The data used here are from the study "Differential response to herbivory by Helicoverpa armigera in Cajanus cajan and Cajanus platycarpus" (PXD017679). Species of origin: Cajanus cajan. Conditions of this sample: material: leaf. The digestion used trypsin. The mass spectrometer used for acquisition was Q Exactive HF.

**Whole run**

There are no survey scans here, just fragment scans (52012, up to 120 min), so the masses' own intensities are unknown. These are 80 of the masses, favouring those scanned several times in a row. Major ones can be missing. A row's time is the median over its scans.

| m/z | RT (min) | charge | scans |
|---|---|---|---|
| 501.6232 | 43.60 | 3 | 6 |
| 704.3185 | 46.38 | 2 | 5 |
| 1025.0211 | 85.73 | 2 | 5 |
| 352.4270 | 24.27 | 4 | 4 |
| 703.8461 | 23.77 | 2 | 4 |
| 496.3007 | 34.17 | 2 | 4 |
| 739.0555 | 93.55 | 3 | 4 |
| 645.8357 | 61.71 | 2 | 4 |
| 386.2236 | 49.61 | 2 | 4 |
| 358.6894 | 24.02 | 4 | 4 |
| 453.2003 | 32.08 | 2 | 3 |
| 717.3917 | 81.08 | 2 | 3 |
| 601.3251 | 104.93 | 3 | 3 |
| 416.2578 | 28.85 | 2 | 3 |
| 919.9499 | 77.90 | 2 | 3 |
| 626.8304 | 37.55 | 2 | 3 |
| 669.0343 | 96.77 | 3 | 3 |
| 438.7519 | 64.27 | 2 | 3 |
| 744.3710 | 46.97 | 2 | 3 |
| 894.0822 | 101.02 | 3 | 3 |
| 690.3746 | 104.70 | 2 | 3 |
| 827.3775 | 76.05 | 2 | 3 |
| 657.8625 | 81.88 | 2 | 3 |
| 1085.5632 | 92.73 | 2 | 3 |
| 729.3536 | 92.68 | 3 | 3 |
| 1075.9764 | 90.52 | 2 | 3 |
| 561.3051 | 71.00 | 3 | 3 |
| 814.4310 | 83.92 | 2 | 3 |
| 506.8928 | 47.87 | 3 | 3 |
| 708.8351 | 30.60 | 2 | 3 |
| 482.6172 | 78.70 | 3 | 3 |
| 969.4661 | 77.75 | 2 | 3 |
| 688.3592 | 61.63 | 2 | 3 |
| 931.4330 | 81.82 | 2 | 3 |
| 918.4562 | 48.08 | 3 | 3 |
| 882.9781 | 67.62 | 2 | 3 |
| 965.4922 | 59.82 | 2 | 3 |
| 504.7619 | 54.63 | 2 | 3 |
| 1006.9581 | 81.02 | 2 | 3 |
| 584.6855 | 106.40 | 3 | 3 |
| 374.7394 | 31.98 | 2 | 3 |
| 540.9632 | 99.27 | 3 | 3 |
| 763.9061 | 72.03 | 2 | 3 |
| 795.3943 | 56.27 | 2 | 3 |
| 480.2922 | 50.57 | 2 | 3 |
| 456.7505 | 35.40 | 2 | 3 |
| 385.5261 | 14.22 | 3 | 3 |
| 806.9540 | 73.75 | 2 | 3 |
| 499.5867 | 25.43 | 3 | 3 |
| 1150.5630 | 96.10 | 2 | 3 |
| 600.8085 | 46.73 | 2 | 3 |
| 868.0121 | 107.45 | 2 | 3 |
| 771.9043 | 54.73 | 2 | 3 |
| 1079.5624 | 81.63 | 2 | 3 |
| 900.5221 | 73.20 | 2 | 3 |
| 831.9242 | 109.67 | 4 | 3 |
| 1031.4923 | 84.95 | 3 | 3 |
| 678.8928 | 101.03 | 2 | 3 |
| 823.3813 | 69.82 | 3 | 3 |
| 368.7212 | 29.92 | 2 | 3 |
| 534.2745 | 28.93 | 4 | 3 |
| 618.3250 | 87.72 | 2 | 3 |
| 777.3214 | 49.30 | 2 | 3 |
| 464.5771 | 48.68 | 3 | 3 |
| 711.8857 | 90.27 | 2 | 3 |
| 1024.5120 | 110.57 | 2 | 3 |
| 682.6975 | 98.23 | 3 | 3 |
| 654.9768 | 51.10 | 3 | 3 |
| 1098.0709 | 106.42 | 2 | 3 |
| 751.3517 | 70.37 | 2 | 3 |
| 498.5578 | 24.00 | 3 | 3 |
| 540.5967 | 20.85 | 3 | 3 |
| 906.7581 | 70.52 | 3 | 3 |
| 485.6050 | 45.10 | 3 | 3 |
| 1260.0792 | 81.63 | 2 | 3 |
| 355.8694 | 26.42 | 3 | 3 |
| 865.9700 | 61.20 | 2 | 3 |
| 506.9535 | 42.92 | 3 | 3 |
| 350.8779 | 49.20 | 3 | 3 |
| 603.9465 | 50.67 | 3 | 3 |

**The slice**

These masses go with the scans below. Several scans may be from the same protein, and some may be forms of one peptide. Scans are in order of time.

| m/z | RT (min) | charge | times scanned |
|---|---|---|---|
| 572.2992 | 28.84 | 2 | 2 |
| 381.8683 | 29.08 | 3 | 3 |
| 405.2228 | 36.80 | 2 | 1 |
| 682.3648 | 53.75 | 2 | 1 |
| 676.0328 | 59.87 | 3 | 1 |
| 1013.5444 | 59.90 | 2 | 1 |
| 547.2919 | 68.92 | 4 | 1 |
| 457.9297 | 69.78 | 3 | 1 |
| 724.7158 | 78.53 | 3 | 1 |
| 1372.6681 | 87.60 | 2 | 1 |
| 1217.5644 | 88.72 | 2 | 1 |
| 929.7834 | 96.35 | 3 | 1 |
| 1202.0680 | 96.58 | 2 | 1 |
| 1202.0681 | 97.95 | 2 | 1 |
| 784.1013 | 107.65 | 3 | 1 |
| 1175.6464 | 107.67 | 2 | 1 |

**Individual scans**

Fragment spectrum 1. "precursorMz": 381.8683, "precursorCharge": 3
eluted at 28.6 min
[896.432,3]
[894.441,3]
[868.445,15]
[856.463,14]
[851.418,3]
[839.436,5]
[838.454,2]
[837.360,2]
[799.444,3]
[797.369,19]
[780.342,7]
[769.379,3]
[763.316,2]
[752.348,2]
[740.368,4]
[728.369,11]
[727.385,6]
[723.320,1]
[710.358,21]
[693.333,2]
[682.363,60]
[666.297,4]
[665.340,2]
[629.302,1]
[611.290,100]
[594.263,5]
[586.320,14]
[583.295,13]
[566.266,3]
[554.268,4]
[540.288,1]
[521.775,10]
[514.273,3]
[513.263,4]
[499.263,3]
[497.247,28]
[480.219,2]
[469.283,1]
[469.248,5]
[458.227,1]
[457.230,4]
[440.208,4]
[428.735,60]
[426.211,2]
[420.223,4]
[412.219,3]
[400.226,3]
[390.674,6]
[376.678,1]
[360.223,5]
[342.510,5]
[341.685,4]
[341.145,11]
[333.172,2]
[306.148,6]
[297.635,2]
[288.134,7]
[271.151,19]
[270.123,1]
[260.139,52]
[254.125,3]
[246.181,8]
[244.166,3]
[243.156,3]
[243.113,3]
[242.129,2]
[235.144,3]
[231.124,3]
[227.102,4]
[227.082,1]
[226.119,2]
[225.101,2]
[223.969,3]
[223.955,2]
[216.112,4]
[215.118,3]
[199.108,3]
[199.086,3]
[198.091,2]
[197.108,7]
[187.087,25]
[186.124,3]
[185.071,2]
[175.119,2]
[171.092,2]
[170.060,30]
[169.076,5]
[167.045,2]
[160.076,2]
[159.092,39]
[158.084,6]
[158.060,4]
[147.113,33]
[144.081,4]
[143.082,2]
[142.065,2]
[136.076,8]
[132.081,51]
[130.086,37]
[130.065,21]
Peak identities:
147.113,y1
246.181,y2
360.223,y3
586.320,y5
799.444,y7
400.226,y7++
856.463,y8
428.735,y8++
521.775,y9++
288.134,b2
130.086,y1-NH3
838.454,y8-H2O
839.436,y8-NH3
420.223,y8-NH3++
513.263,y9-NH3++
270.123,b2-H2O
260.139,a2
271.151,GGR internal
341.145,PEN internal
457.230,WGGR internal
497.247,RPEN internal
159.092,W immonium
Candidate sequences:
- TWGGRPENVK (99%)
Source protein: Fructose-bisphosphate aldolase (KK1_021898, A0A151TMM9)

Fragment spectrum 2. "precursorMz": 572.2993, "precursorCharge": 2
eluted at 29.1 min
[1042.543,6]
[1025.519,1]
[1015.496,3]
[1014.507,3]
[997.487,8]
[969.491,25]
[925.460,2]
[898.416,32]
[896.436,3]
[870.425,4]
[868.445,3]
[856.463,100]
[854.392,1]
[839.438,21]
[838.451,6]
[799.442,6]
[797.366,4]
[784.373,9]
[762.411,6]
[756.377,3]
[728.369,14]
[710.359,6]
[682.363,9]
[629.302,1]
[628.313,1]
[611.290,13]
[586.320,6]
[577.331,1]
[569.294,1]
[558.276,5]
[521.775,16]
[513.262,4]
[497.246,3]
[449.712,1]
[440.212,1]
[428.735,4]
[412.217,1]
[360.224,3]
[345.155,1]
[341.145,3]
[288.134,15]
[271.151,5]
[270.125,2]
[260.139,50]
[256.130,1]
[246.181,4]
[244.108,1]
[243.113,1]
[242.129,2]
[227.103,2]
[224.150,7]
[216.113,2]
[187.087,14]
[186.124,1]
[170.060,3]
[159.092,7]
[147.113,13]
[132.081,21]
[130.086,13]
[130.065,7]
Same neutral mass as scan 1, at another charge. The peaks in common include scan 1's y1, y2, y3, y5, y7, y8, y8++ and y9++.
Peak identities:
147.113,y1
246.181,y2
360.224,y3
586.320,y5
799.442,y7
856.463,y8
428.735,y8++
1042.543,y9
521.775,y9++
288.134,b2
345.155,b3
558.276,b5
784.373,b7
898.416,b8
449.712,b8++
997.487,b9
130.086,y1-NH3
569.294,y5-NH3
838.451,y8-H2O
839.438,y8-NH3
1025.519,y9-NH3
513.262,y9-NH3++
270.125,b2-H2O
260.139,a2
756.377,a7
870.425,a8
969.491,a9
216.113,WG-CO internal
227.103,PE internal
244.108,WG internal
271.151,GGR internal
341.145,PEN internal
440.212,PENV internal
497.246,RPEN internal
159.092,W immonium
Candidate sequences:
- TWGGRPENVK (99%)
Source protein: Fructose-bisphosphate aldolase (KK1_021898, A0A151TMM9)

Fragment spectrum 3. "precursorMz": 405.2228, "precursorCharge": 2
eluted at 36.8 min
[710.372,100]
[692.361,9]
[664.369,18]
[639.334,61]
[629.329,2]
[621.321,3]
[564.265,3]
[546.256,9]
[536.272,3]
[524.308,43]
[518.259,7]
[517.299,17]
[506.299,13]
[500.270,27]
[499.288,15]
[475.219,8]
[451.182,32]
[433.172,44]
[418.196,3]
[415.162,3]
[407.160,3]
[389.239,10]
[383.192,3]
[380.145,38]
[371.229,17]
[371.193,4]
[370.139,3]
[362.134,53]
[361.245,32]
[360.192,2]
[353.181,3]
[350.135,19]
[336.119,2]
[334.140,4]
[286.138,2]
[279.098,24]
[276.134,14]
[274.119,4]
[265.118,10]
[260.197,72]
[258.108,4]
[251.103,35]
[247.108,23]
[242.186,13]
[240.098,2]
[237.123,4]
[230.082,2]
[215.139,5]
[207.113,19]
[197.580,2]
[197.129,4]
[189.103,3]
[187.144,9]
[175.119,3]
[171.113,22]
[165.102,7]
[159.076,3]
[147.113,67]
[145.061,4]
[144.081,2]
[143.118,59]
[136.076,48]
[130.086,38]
Peak identities:
147.113,y1
260.197,y2
361.245,y3
524.308,y4
639.334,y5
710.372,y6
171.113,b2
286.138,b3
130.086,y1-NH3
242.186,y2-H2O
506.299,y4-H2O
621.321,y5-H2O
692.361,y6-H2O
143.118,a2
187.144,TL-CO internal
197.129,TL-H2O internal
215.139,TL internal
237.123,YT-CO internal
247.108,YT-H2O internal
251.103,DY-CO internal
265.118,YT internal
279.098,DY internal
350.135,ADY internal
362.134,DYT-H2O internal
380.145,DYT internal
451.182,ADYT internal
136.076,Y immonium
Candidate sequences:
- VADYTLK (99%)
Source protein: Fructose-bisphosphate aldolase (KK1_021898, A0A151TMM9)

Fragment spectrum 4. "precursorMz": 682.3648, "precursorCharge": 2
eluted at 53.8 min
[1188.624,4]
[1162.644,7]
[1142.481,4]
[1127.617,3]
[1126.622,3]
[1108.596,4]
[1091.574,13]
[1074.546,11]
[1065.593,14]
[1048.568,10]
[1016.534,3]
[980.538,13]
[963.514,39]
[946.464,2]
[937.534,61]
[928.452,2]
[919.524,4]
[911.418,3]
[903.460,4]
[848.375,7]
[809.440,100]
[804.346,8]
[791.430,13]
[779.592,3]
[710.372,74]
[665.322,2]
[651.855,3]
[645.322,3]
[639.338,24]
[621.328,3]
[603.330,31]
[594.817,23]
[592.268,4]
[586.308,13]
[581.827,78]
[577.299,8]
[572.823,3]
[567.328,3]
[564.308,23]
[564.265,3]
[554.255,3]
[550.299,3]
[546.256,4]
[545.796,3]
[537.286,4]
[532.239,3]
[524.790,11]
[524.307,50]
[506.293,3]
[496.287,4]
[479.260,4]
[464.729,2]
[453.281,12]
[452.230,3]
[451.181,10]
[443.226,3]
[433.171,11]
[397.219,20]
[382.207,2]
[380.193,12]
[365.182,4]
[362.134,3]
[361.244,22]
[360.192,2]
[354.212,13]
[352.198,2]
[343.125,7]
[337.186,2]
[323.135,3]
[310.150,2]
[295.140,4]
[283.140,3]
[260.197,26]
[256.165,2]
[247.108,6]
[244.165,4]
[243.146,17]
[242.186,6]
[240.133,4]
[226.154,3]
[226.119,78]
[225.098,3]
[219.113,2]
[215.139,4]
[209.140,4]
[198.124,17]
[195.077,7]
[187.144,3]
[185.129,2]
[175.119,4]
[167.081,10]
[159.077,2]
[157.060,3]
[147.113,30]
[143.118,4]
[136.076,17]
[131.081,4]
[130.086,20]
Relative to scan 3, this peptide measures about 554.28 Da heavier. Shared peaks include scan 3's y1, y2, y3, y4, y5 and y6.
Peak identities:
147.113,y1
260.197,y2
361.244,y3
524.307,y4
639.338,y5
710.372,y6
809.440,y7
980.538,y8
1108.596,y9
603.330,y10++
159.077,b2
130.086,y1-NH3
242.186,y2-H2O
506.293,y4-H2O
621.328,y5-H2O
791.430,y7-H2O
963.514,y8-NH3
1091.574,y9-NH3
545.796,y9-H2O++
1188.624,y10-NH3
594.817,y10-NH3++
131.081,a2
187.144,TL-CO internal
198.124,PQ-CO internal
215.139,TL internal
226.119,PQ internal
397.219,PQK(+43.01) internal
451.181,ADYT internal
496.287,PQK(+43.01)V internal
567.328,PQK(+43.01)VA internal
136.076,Y immonium
Candidate sequences:
- ASPQK(+43.01)VADYTLK (60%)
- (+43.01)-ASPQKVADYTLK (30%)
The fragments leave the site open.
Source protein: Fructose-bisphosphate aldolase (KK1_021898, A0A151TMM9)

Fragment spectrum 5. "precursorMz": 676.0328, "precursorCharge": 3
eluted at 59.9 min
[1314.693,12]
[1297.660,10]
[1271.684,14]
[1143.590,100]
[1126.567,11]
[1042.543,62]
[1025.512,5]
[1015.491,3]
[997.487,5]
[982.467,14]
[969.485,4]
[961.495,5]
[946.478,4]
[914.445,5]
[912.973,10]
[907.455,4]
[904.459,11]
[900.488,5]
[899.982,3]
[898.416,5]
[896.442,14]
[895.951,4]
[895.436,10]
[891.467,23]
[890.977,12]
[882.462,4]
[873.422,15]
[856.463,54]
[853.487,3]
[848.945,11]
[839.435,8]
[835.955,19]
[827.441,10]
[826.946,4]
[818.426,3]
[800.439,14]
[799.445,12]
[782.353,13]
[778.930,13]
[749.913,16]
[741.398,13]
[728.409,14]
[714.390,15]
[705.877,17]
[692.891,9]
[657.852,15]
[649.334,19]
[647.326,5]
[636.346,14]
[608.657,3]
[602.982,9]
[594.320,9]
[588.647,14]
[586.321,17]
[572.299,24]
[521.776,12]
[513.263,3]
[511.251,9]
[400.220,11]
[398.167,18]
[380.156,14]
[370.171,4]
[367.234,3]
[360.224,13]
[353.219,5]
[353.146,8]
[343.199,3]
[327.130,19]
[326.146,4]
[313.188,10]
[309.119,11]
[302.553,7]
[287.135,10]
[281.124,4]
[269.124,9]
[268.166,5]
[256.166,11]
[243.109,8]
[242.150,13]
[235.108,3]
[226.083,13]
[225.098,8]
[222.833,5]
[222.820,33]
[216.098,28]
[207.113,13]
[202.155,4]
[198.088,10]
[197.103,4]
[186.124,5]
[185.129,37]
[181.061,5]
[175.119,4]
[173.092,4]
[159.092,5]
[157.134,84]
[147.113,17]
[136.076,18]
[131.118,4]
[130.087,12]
Compared with scan 2, this peptide measures about 882.49 Da heavier. Shared peaks include scan 2's y1, y3, y5, y7, y8, y9 and y9++.
Peak identities:
147.113,y1
360.224,y3
586.321,y5
799.445,y7
400.220,y7++
856.463,y8
1042.543,y9
521.776,y9++
1143.590,y10
572.299,y10++
1314.693,y11
657.852,y11++
714.390,y12++
749.913,y13++
800.439,y14++
185.129,b2
313.188,b3
130.087,y1-NH3
343.199,y3-NH3
839.435,y8-NH3
1025.512,y9-NH3
513.263,y9-NH3++
1126.567,y10-NH3
1297.660,y11-NH3
649.334,y11-NH3++
705.877,y12-NH3++
741.398,y13-NH3++
848.945,y15-NH3++
912.973,y16-NH3++
511.251,b5-NH3
157.134,a2
173.092,TA internal
198.088,NT-H2O internal
216.098,NT internal
242.150,LQ internal
243.109,QN internal
269.124,NTA-H2O internal
287.135,NTA internal
159.092,W immonium
Candidate sequences:
- ALQNTALK(+43.01)TWGGRPENVK (90%)
Source protein: Fructose-bisphosphate aldolase (KK1_021898, A0A151TMM9)

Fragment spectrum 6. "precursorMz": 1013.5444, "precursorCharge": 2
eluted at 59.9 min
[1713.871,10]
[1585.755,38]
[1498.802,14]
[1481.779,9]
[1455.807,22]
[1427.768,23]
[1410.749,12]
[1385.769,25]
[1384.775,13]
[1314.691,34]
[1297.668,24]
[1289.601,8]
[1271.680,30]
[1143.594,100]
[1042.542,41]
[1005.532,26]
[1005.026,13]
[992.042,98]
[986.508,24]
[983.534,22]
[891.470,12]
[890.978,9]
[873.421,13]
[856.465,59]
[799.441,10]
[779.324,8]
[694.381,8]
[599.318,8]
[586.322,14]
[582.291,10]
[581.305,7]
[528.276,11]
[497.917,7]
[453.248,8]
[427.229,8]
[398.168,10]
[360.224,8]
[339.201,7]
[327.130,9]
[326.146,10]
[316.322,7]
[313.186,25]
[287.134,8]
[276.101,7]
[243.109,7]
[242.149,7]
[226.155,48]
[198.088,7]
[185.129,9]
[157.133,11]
The same neutral mass as scan 5, in a different charge state and at about the same time. Shared peaks include scan 5's b3, y3, y5, y7, y8, y9, y10 and y11.
Peak identities:
360.224,y3
586.322,y5
799.441,y7
856.465,y8
1042.542,y9
1143.594,y10
1314.691,y11
1427.768,y12
1498.802,y13
1713.871,y15
185.129,b2
313.186,b3
427.229,b4
528.276,b5
599.318,b6
1297.668,y11-NH3
1410.749,y12-NH3
1481.779,y13-NH3
581.305,b6-H2O
582.291,b6-NH3
694.381,b7-H2O
157.133,a2
1005.026,p-NH3++
242.149,LQ internal
243.109,QN internal
287.134,NTA internal
1005.532,p-NH3++ isotope
Candidate sequences:
- ALQNTALK(+43.01)TWGGRPENVK (90%)
Source protein: Fructose-bisphosphate aldolase (KK1_021898, A0A151TMM9)

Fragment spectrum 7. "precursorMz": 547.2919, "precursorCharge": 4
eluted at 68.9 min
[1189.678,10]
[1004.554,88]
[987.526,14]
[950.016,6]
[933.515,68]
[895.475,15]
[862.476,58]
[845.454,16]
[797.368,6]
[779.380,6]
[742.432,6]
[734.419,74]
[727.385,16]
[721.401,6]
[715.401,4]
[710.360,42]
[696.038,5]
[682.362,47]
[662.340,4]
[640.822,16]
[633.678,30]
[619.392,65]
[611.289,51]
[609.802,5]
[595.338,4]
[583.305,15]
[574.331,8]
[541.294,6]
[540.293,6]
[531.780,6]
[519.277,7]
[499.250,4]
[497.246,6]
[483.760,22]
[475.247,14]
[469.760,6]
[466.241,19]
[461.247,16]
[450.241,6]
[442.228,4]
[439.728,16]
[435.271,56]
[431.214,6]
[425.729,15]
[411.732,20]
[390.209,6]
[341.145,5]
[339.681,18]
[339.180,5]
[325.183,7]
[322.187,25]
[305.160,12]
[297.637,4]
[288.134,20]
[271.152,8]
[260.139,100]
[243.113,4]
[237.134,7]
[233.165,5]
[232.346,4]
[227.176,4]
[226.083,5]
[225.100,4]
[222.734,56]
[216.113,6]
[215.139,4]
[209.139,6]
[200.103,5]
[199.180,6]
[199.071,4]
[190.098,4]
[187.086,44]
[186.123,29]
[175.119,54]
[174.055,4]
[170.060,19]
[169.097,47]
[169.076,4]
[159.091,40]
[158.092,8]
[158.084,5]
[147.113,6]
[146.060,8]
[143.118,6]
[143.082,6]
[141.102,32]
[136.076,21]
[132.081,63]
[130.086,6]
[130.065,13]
Compared with scan 2, the neutral mass is about 1042.55 Da heavier. Shared peaks include scan 2's b2. Shifted by that mass, divided by the ion's charge: that scan's y1 to 1189.678 (y10 here), y8++ to 950.016 (y17++ here).
Peak identities:
175.119,y1
322.187,y2
435.271,y3
619.392,y5
734.419,y6
862.476,y7
933.515,y8
1004.554,y9
1189.678,y10
595.338,y10++
950.016,y17++
633.678,y17+++
288.134,b2
499.250,b9++
442.228,b12+++
158.092,y1-NH3
305.160,y2-NH3
845.454,y7-NH3
987.526,y9-NH3
260.139,a2
143.082,AA internal
199.180,LL-CO internal
200.103,AQ internal
227.176,LL internal
271.152,GGR internal
341.145,PEN internal
497.246,RPEN internal
159.091,W immonium
Candidate sequences:
- TWGGRPENVK(+57.02)AAQDALLFR (90%)
Source protein: Fructose-bisphosphate aldolase (KK1_021898, A0A151TMM9)

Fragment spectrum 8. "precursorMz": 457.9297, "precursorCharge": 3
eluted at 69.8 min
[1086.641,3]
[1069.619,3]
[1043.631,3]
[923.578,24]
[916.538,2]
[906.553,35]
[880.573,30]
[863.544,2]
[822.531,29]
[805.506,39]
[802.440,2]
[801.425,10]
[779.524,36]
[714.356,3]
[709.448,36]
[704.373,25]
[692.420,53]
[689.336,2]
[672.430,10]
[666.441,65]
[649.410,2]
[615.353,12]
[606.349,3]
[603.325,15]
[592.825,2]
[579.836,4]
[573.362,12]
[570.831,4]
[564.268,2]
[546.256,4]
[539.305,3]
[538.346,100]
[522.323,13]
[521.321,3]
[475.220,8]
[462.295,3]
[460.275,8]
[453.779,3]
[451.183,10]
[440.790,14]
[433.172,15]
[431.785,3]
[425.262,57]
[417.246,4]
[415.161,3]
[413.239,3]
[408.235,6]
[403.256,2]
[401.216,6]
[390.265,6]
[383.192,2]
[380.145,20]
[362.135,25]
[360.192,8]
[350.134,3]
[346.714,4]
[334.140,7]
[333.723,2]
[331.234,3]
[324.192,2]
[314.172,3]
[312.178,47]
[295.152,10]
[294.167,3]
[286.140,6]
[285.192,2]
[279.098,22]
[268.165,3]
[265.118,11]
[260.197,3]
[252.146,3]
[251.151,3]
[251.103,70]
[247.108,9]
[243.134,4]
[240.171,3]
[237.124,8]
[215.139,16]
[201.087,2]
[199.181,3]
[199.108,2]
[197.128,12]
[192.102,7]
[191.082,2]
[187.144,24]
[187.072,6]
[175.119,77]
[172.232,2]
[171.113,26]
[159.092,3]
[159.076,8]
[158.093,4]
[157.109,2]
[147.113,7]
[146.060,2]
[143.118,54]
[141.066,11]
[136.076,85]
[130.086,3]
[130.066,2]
Peak identities: none made
Candidate sequences: unassigned

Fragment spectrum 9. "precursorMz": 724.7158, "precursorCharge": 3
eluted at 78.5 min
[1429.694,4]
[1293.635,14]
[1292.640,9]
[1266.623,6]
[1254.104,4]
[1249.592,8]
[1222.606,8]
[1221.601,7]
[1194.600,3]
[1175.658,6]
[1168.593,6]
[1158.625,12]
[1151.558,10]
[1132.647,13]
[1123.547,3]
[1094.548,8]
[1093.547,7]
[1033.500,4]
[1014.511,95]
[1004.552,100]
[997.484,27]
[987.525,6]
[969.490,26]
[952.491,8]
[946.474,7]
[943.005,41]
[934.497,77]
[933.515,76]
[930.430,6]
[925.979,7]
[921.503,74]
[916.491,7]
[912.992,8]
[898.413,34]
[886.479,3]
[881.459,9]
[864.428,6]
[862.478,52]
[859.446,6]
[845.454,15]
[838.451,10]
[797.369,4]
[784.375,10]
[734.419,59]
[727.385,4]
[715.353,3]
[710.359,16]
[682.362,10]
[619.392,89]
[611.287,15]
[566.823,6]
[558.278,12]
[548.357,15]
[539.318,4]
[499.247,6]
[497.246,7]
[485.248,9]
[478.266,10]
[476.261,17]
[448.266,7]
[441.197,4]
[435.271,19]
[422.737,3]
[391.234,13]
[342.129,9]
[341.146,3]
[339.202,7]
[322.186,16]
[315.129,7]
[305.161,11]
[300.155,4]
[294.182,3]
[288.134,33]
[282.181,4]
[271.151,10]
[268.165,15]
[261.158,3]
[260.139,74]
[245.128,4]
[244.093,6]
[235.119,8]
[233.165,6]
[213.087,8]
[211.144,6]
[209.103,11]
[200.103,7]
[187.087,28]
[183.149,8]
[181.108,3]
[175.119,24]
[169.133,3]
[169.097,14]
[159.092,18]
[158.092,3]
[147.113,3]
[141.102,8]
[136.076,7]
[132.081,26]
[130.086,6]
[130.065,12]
Compared with scan 7, this peptide measures about 14.01 Da lighter. Shared peaks include scan 7's y1, y2, y3, y5, y6, y7, y8 and y9. Shifted by that mass, divided by the ion's charge: that scan's y10 to 1175.658, y17++ to 943.005.
Peak identities:
175.119,y1
322.186,y2
435.271,y3
548.357,y4
619.392,y5
734.419,y6
862.478,y7
933.515,y8
1004.552,y9
1175.658,y10
943.005,y17++
288.134,b2
558.278,b5
784.375,b7
898.413,b8
997.484,b9
499.247,b9++
1168.593,b10
925.979,b17++
158.092,y1-NH3
305.161,y2-NH3
845.454,y7-NH3
422.737,y7-H2O++
916.491,y8-NH3
987.525,y9-NH3
1158.625,y10-NH3
934.497,y17-NH3++
441.197,b8-NH3++
1151.558,b10-NH3
1221.601,b11-H2O
1222.606,b11-NH3
1292.640,b12-H2O
1293.635,b12-NH3
260.139,a2
969.490,a9
200.103,AQ internal
233.165,LF-CO internal
244.093,EN internal
261.158,LF internal
271.151,GGR internal
300.155,DAL internal
315.129,AQD internal
341.146,PEN internal
497.246,RPEN internal
159.092,W immonium
Candidate sequences:
- TWGGRPENVK(+43.01)AAQDALLFR (90%)
Source protein: Fructose-bisphosphate aldolase (KK1_021898, A0A151TMM9)

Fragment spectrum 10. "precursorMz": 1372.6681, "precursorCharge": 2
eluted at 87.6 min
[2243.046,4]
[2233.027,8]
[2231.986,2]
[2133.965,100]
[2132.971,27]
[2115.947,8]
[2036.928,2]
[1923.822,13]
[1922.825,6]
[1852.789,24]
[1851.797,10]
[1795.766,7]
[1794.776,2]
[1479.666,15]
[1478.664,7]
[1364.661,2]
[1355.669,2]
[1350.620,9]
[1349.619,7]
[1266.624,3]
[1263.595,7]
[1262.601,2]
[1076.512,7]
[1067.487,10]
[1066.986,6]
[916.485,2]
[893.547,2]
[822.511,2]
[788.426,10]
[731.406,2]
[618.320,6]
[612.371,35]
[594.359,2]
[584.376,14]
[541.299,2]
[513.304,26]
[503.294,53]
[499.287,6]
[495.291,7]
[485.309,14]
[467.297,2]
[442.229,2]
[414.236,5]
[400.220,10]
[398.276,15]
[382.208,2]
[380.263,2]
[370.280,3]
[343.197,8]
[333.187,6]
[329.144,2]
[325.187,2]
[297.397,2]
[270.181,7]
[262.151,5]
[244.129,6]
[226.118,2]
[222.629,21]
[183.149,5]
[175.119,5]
Peak identities:
175.119,y1
262.151,y2
333.187,y3
503.294,y5
618.320,y6
731.406,y7
788.426,y8
916.485,y9
1076.512,y10
1262.601,y11
1349.619,y12
1478.664,y13
1794.776,y16
1851.797,y17
1922.825,y18
2132.971,y20
1066.986,y20++
343.197,b3
400.220,b4
513.304,b5
612.371,b6
822.511,b8
893.547,b9
2115.947,y20-NH3
325.187,b3-H2O
382.208,b4-H2O
495.291,b5-H2O
594.359,b6-H2O
485.309,a5
584.376,a6
244.129,DK internal
270.181,GLV internal
398.276,KGLV internal
414.236,DKGL internal
1067.487,y20++ isotope
1350.620,y12 isotope
Candidate sequences:
- VDKGLVPLAGSNDESWC(+57.02)QGLDGLASR (99%)
Source protein: Fructose-bisphosphate aldolase (KK1_021898, A0A151TMM9)

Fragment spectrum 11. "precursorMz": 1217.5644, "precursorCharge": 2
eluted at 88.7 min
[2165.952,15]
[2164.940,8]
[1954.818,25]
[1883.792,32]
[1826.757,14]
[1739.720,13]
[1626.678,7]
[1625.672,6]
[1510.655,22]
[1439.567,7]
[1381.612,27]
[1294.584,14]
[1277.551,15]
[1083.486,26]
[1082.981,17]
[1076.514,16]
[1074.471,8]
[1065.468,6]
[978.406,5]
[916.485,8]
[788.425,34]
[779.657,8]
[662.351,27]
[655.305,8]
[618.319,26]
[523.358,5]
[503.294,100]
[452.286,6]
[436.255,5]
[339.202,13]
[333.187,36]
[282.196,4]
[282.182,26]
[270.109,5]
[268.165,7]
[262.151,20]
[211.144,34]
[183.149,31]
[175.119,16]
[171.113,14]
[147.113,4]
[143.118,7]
Relative to scan 10, the neutral mass is about 310.21 Da lighter. Recurring here: that scan's y1, y2, y3, y5, y6, y8, y9 and y10.
Peak identities:
175.119,y1
262.151,y2
333.187,y3
503.294,y5
618.319,y6
788.425,y8
916.485,y9
1076.514,y10
1294.584,y11
1381.612,y12
1510.655,y13
1625.672,y14
1739.720,y15
1826.757,y16
1883.792,y17
1954.818,y18
2164.940,y20
1082.981,y20++
171.113,b2
1277.551,y11-NH3
1074.471,y20-NH3++
143.118,a2
183.149,PL-CO internal
211.144,PL internal
282.182,PLA internal
339.202,PLAG internal
1083.486,y20++ isotope
1626.678,y14 isotope
2165.952,y20 isotope
Candidate sequences:
- GLVPLAGSNDESW(+31.99)C(+57.02)QGLDGLASR (90%)
Source protein: Fructose-bisphosphate aldolase (KK1_021898, A0A151TMM9)

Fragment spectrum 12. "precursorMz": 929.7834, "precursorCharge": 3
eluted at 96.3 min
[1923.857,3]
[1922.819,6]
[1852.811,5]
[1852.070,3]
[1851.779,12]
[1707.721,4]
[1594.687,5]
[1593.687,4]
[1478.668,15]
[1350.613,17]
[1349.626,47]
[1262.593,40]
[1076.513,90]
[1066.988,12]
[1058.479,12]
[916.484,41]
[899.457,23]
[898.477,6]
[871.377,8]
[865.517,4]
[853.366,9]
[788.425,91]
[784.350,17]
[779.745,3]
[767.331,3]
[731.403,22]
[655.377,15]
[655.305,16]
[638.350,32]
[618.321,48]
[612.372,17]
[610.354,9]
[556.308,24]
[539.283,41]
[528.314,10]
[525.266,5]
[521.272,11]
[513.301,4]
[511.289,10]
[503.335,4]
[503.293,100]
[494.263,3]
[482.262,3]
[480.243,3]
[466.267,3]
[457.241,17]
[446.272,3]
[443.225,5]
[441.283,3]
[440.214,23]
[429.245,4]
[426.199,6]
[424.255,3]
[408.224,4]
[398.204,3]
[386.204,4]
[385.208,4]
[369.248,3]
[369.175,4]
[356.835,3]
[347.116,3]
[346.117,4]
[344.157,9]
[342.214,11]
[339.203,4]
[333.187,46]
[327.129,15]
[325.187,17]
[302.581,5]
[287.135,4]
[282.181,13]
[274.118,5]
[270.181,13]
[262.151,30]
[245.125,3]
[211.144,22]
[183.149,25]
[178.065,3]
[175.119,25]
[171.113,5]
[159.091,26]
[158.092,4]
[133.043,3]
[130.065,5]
Compared with scan 10, the neutral mass is about 43.01 Da heavier. The peaks in common include scan 10's y9, y10, y11, y12, y13, y17, y18 and y20++. Shifted by that mass: that scan's b3 to 386.204, b4 to 443.225, b5 to 556.308, b6 to 655.377, b8 to 865.517.
Peak identities:
175.119,y1
262.151,y2
333.187,y3
446.272,y4
503.293,y5
618.321,y6
731.403,y7
788.425,y8
916.484,y9
1076.513,y10
1262.593,y11
1349.626,y12
1478.668,y13
1593.687,y14
1851.779,y17
1922.819,y18
1066.988,y20++
386.204,b3
443.225,b4
556.308,b5
655.377,b6
865.517,b8
158.092,y1-NH3
245.125,y2-NH3
429.245,y4-NH3
898.477,y9-H2O
899.457,y9-NH3
1058.479,y20-NH3++
369.175,b3-NH3
426.199,b4-NH3
539.283,b5-NH3
638.350,b6-NH3
424.255,b8-H2O++
528.314,a5
171.113,GL internal
183.149,PL-CO internal
211.144,PL internal
270.181,GLV internal
274.118,SW internal
282.181,PLA internal
287.135,DK(+43.01) internal
339.203,PLAG internal
342.214,K(+43.01)GL internal
344.157,DK(+43.01)G internal
346.117,C(+57.02)QG internal
347.116,WC(+57.02) internal
441.283,K(+43.01)GLV internal
457.241,DK(+43.01)GL internal
133.043,C(cam) immonium
159.091,W immonium
1594.687,y14 isotope
Candidate sequences:
- VDK(+43.01)GLVPLAGSNDESWC(+57.02)QGLDGLASR (90%)
Source protein: Fructose-bisphosphate aldolase (KK1_021898, A0A151TMM9)

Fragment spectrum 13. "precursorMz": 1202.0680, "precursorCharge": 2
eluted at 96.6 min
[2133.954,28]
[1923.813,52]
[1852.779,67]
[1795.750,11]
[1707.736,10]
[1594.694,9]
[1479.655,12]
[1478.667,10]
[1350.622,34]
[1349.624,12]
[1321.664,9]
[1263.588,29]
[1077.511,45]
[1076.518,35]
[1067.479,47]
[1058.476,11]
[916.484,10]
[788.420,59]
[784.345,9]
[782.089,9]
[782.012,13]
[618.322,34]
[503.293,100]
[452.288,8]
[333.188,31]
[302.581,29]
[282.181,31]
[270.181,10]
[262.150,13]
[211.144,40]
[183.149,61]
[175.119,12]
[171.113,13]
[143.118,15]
Peak identities:
175.119,y1
262.150,y2
333.188,y3
503.293,y5
618.322,y6
788.420,y8
916.484,y9
1076.518,y10
1349.624,y12
1478.667,y13
1795.750,y16
1852.779,y17
1923.813,y18
2133.954,y20
1067.479,y20++
171.113,b2
270.181,b3
1058.476,y20-H2O++
143.118,a2
183.149,PL-CO internal
211.144,PL internal
282.181,PLA internal
Candidate sequences:
- GLVPLAGSN(+0.98)DESWC(+57.02)QGLDGLASR (45%)
- GLVPLAGSNDESWC(+57.02)Q(+0.98)GLDGLASR (25%)
- something else (30%)
The fragments leave the site open.
Source protein: Fructose-bisphosphate aldolase (KK1_021898, A0A151TMM9), if the peptide is right

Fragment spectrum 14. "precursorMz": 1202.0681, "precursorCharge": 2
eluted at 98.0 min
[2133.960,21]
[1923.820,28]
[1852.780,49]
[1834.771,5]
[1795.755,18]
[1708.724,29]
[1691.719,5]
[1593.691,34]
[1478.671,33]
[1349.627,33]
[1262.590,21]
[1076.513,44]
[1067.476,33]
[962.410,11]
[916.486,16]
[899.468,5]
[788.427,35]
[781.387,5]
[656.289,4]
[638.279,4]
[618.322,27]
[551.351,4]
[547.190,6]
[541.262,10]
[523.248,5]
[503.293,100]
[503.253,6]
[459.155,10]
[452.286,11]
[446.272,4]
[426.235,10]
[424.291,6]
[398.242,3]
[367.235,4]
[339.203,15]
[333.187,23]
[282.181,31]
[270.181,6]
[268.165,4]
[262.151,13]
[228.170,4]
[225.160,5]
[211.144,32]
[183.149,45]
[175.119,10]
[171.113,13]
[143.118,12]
Compared with scan 11, this peptide measures about 30.99 Da lighter. The peaks in common include scan 11's y1, y2, y3, y5, y6, y8, y9 and y10. Moved by the same mass: that scan's y15 to 1708.724, y16 to 1795.755, y17 to 1852.780, y18 to 1923.820, y20 to 2133.960.
Peak identities:
175.119,y1
262.151,y2
333.187,y3
446.272,y4
503.293,y5
618.322,y6
788.427,y8
916.486,y9
1076.513,y10
1262.590,y11
1349.627,y12
1478.671,y13
1593.691,y14
1708.724,y15
1795.755,y16
1852.780,y17
1923.820,y18
962.410,y18++
2133.960,y20
1067.476,y20++
171.113,b2
270.181,b3
367.235,b4
551.351,b6
1834.771,y17-H2O
143.118,a2
183.149,PL-CO internal
211.144,PL internal
282.181,PLA internal
339.203,PLAG internal
426.235,PLAGS internal
541.262,PLAGSN(+0.98) internal
Candidate sequences:
- GLVPLAGSN(+0.98)DESWC(+57.02)QGLDGLASR (99%)
Source protein: Fructose-bisphosphate aldolase (KK1_021898, A0A151TMM9)

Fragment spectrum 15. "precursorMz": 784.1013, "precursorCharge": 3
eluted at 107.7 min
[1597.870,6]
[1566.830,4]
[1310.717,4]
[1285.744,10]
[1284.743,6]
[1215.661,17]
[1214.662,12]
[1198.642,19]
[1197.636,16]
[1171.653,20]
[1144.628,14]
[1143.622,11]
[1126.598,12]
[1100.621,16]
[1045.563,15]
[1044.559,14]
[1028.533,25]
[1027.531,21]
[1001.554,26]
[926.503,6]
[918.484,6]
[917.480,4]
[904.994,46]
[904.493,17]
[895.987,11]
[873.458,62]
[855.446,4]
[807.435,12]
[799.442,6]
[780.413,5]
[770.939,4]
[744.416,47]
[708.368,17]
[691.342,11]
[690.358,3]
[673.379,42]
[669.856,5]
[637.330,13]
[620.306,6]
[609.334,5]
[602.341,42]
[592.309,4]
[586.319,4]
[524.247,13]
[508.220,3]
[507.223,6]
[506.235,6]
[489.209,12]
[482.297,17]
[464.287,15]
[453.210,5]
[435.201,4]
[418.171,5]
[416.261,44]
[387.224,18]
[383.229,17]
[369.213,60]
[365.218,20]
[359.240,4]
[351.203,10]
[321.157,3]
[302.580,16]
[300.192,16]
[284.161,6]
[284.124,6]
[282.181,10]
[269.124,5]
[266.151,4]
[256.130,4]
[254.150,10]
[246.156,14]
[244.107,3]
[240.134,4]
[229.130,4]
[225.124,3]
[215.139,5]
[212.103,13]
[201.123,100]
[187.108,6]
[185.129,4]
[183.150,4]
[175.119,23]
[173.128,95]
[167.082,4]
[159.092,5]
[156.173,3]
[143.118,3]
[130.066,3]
Peak identities: none made
Candidate sequences: unidentified

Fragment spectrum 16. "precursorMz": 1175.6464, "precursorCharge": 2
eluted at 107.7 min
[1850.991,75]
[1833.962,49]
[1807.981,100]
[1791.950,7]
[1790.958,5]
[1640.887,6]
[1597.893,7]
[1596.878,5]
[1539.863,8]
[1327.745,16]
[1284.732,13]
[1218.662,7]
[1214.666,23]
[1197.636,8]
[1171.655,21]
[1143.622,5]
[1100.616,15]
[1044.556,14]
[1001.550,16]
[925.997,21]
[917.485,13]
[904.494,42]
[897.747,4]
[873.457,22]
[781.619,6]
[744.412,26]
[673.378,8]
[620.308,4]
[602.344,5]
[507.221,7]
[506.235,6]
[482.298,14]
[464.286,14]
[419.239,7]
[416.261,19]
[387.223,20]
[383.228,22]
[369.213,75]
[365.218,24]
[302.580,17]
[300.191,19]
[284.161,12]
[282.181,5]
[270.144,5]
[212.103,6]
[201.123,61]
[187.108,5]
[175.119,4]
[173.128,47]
Peak identities: none made
Candidate sequences: no reliable match

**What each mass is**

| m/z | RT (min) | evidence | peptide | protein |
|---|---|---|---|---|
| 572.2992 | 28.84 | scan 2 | TWGGRPENVK | Fructose-bisphosphate aldolase (A0A151TMM9) |
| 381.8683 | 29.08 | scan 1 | TWGGRPENVK | Fructose-bisphosphate aldolase (A0A151TMM9) |
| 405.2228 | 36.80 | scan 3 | VADYTLK | Fructose-bisphosphate aldolase (A0A151TMM9) |
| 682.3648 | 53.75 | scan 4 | ASPQK(+43.01)VADYTLK (site uncertain) | Fructose-bisphosphate aldolase (A0A151TMM9) |
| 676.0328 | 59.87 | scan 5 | ALQNTALK(+43.01)TWGGRPENVK | Fructose-bisphosphate aldolase (A0A151TMM9) |
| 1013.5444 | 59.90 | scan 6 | ALQNTALK(+43.01)TWGGRPENVK | Fructose-bisphosphate aldolase (A0A151TMM9) |
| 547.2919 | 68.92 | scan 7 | TWGGRPENVK(+57.02)AAQDALLFR | Fructose-bisphosphate aldolase (A0A151TMM9) |
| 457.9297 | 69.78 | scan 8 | unlabelled | - |
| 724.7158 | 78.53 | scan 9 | TWGGRPENVK(+43.01)AAQDALLFR | Fructose-bisphosphate aldolase (A0A151TMM9) |
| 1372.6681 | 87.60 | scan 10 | VDKGLVPLAGSNDESWC(+57.02)QGLDGLASR | Fructose-bisphosphate aldolase (A0A151TMM9) |
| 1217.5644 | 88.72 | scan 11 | GLVPLAGSNDESW(+31.99)C(+57.02)QGLDGLASR | Fructose-bisphosphate aldolase (A0A151TMM9) |
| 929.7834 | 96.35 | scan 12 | VDK(+43.01)GLVPLAGSNDESWC(+57.02)QGLDGLASR | Fructose-bisphosphate aldolase (A0A151TMM9) |
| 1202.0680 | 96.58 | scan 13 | GLVPLAGSN(+0.98)DESWC(+57.02)QGLDGLASR (only a guess) | Fructose-bisphosphate aldolase (A0A151TMM9), if the peptide is right |
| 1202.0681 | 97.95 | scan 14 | GLVPLAGSN(+0.98)DESWC(+57.02)QGLDGLASR | Fructose-bisphosphate aldolase (A0A151TMM9) |
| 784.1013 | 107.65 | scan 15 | unlabelled | - |
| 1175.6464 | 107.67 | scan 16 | unlabelled | - |

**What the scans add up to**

- Scans 1, 2, 3, 4, 5, 6, 7, 9, 10, 11, 12 and 14: 7 peptides of Fructose-bisphosphate aldolase (KK1_021898, A0A151TMM9). These scans cover residues 146-171, 280-291 and 339-365 of its 397 residues. Scan 13 may belong here too.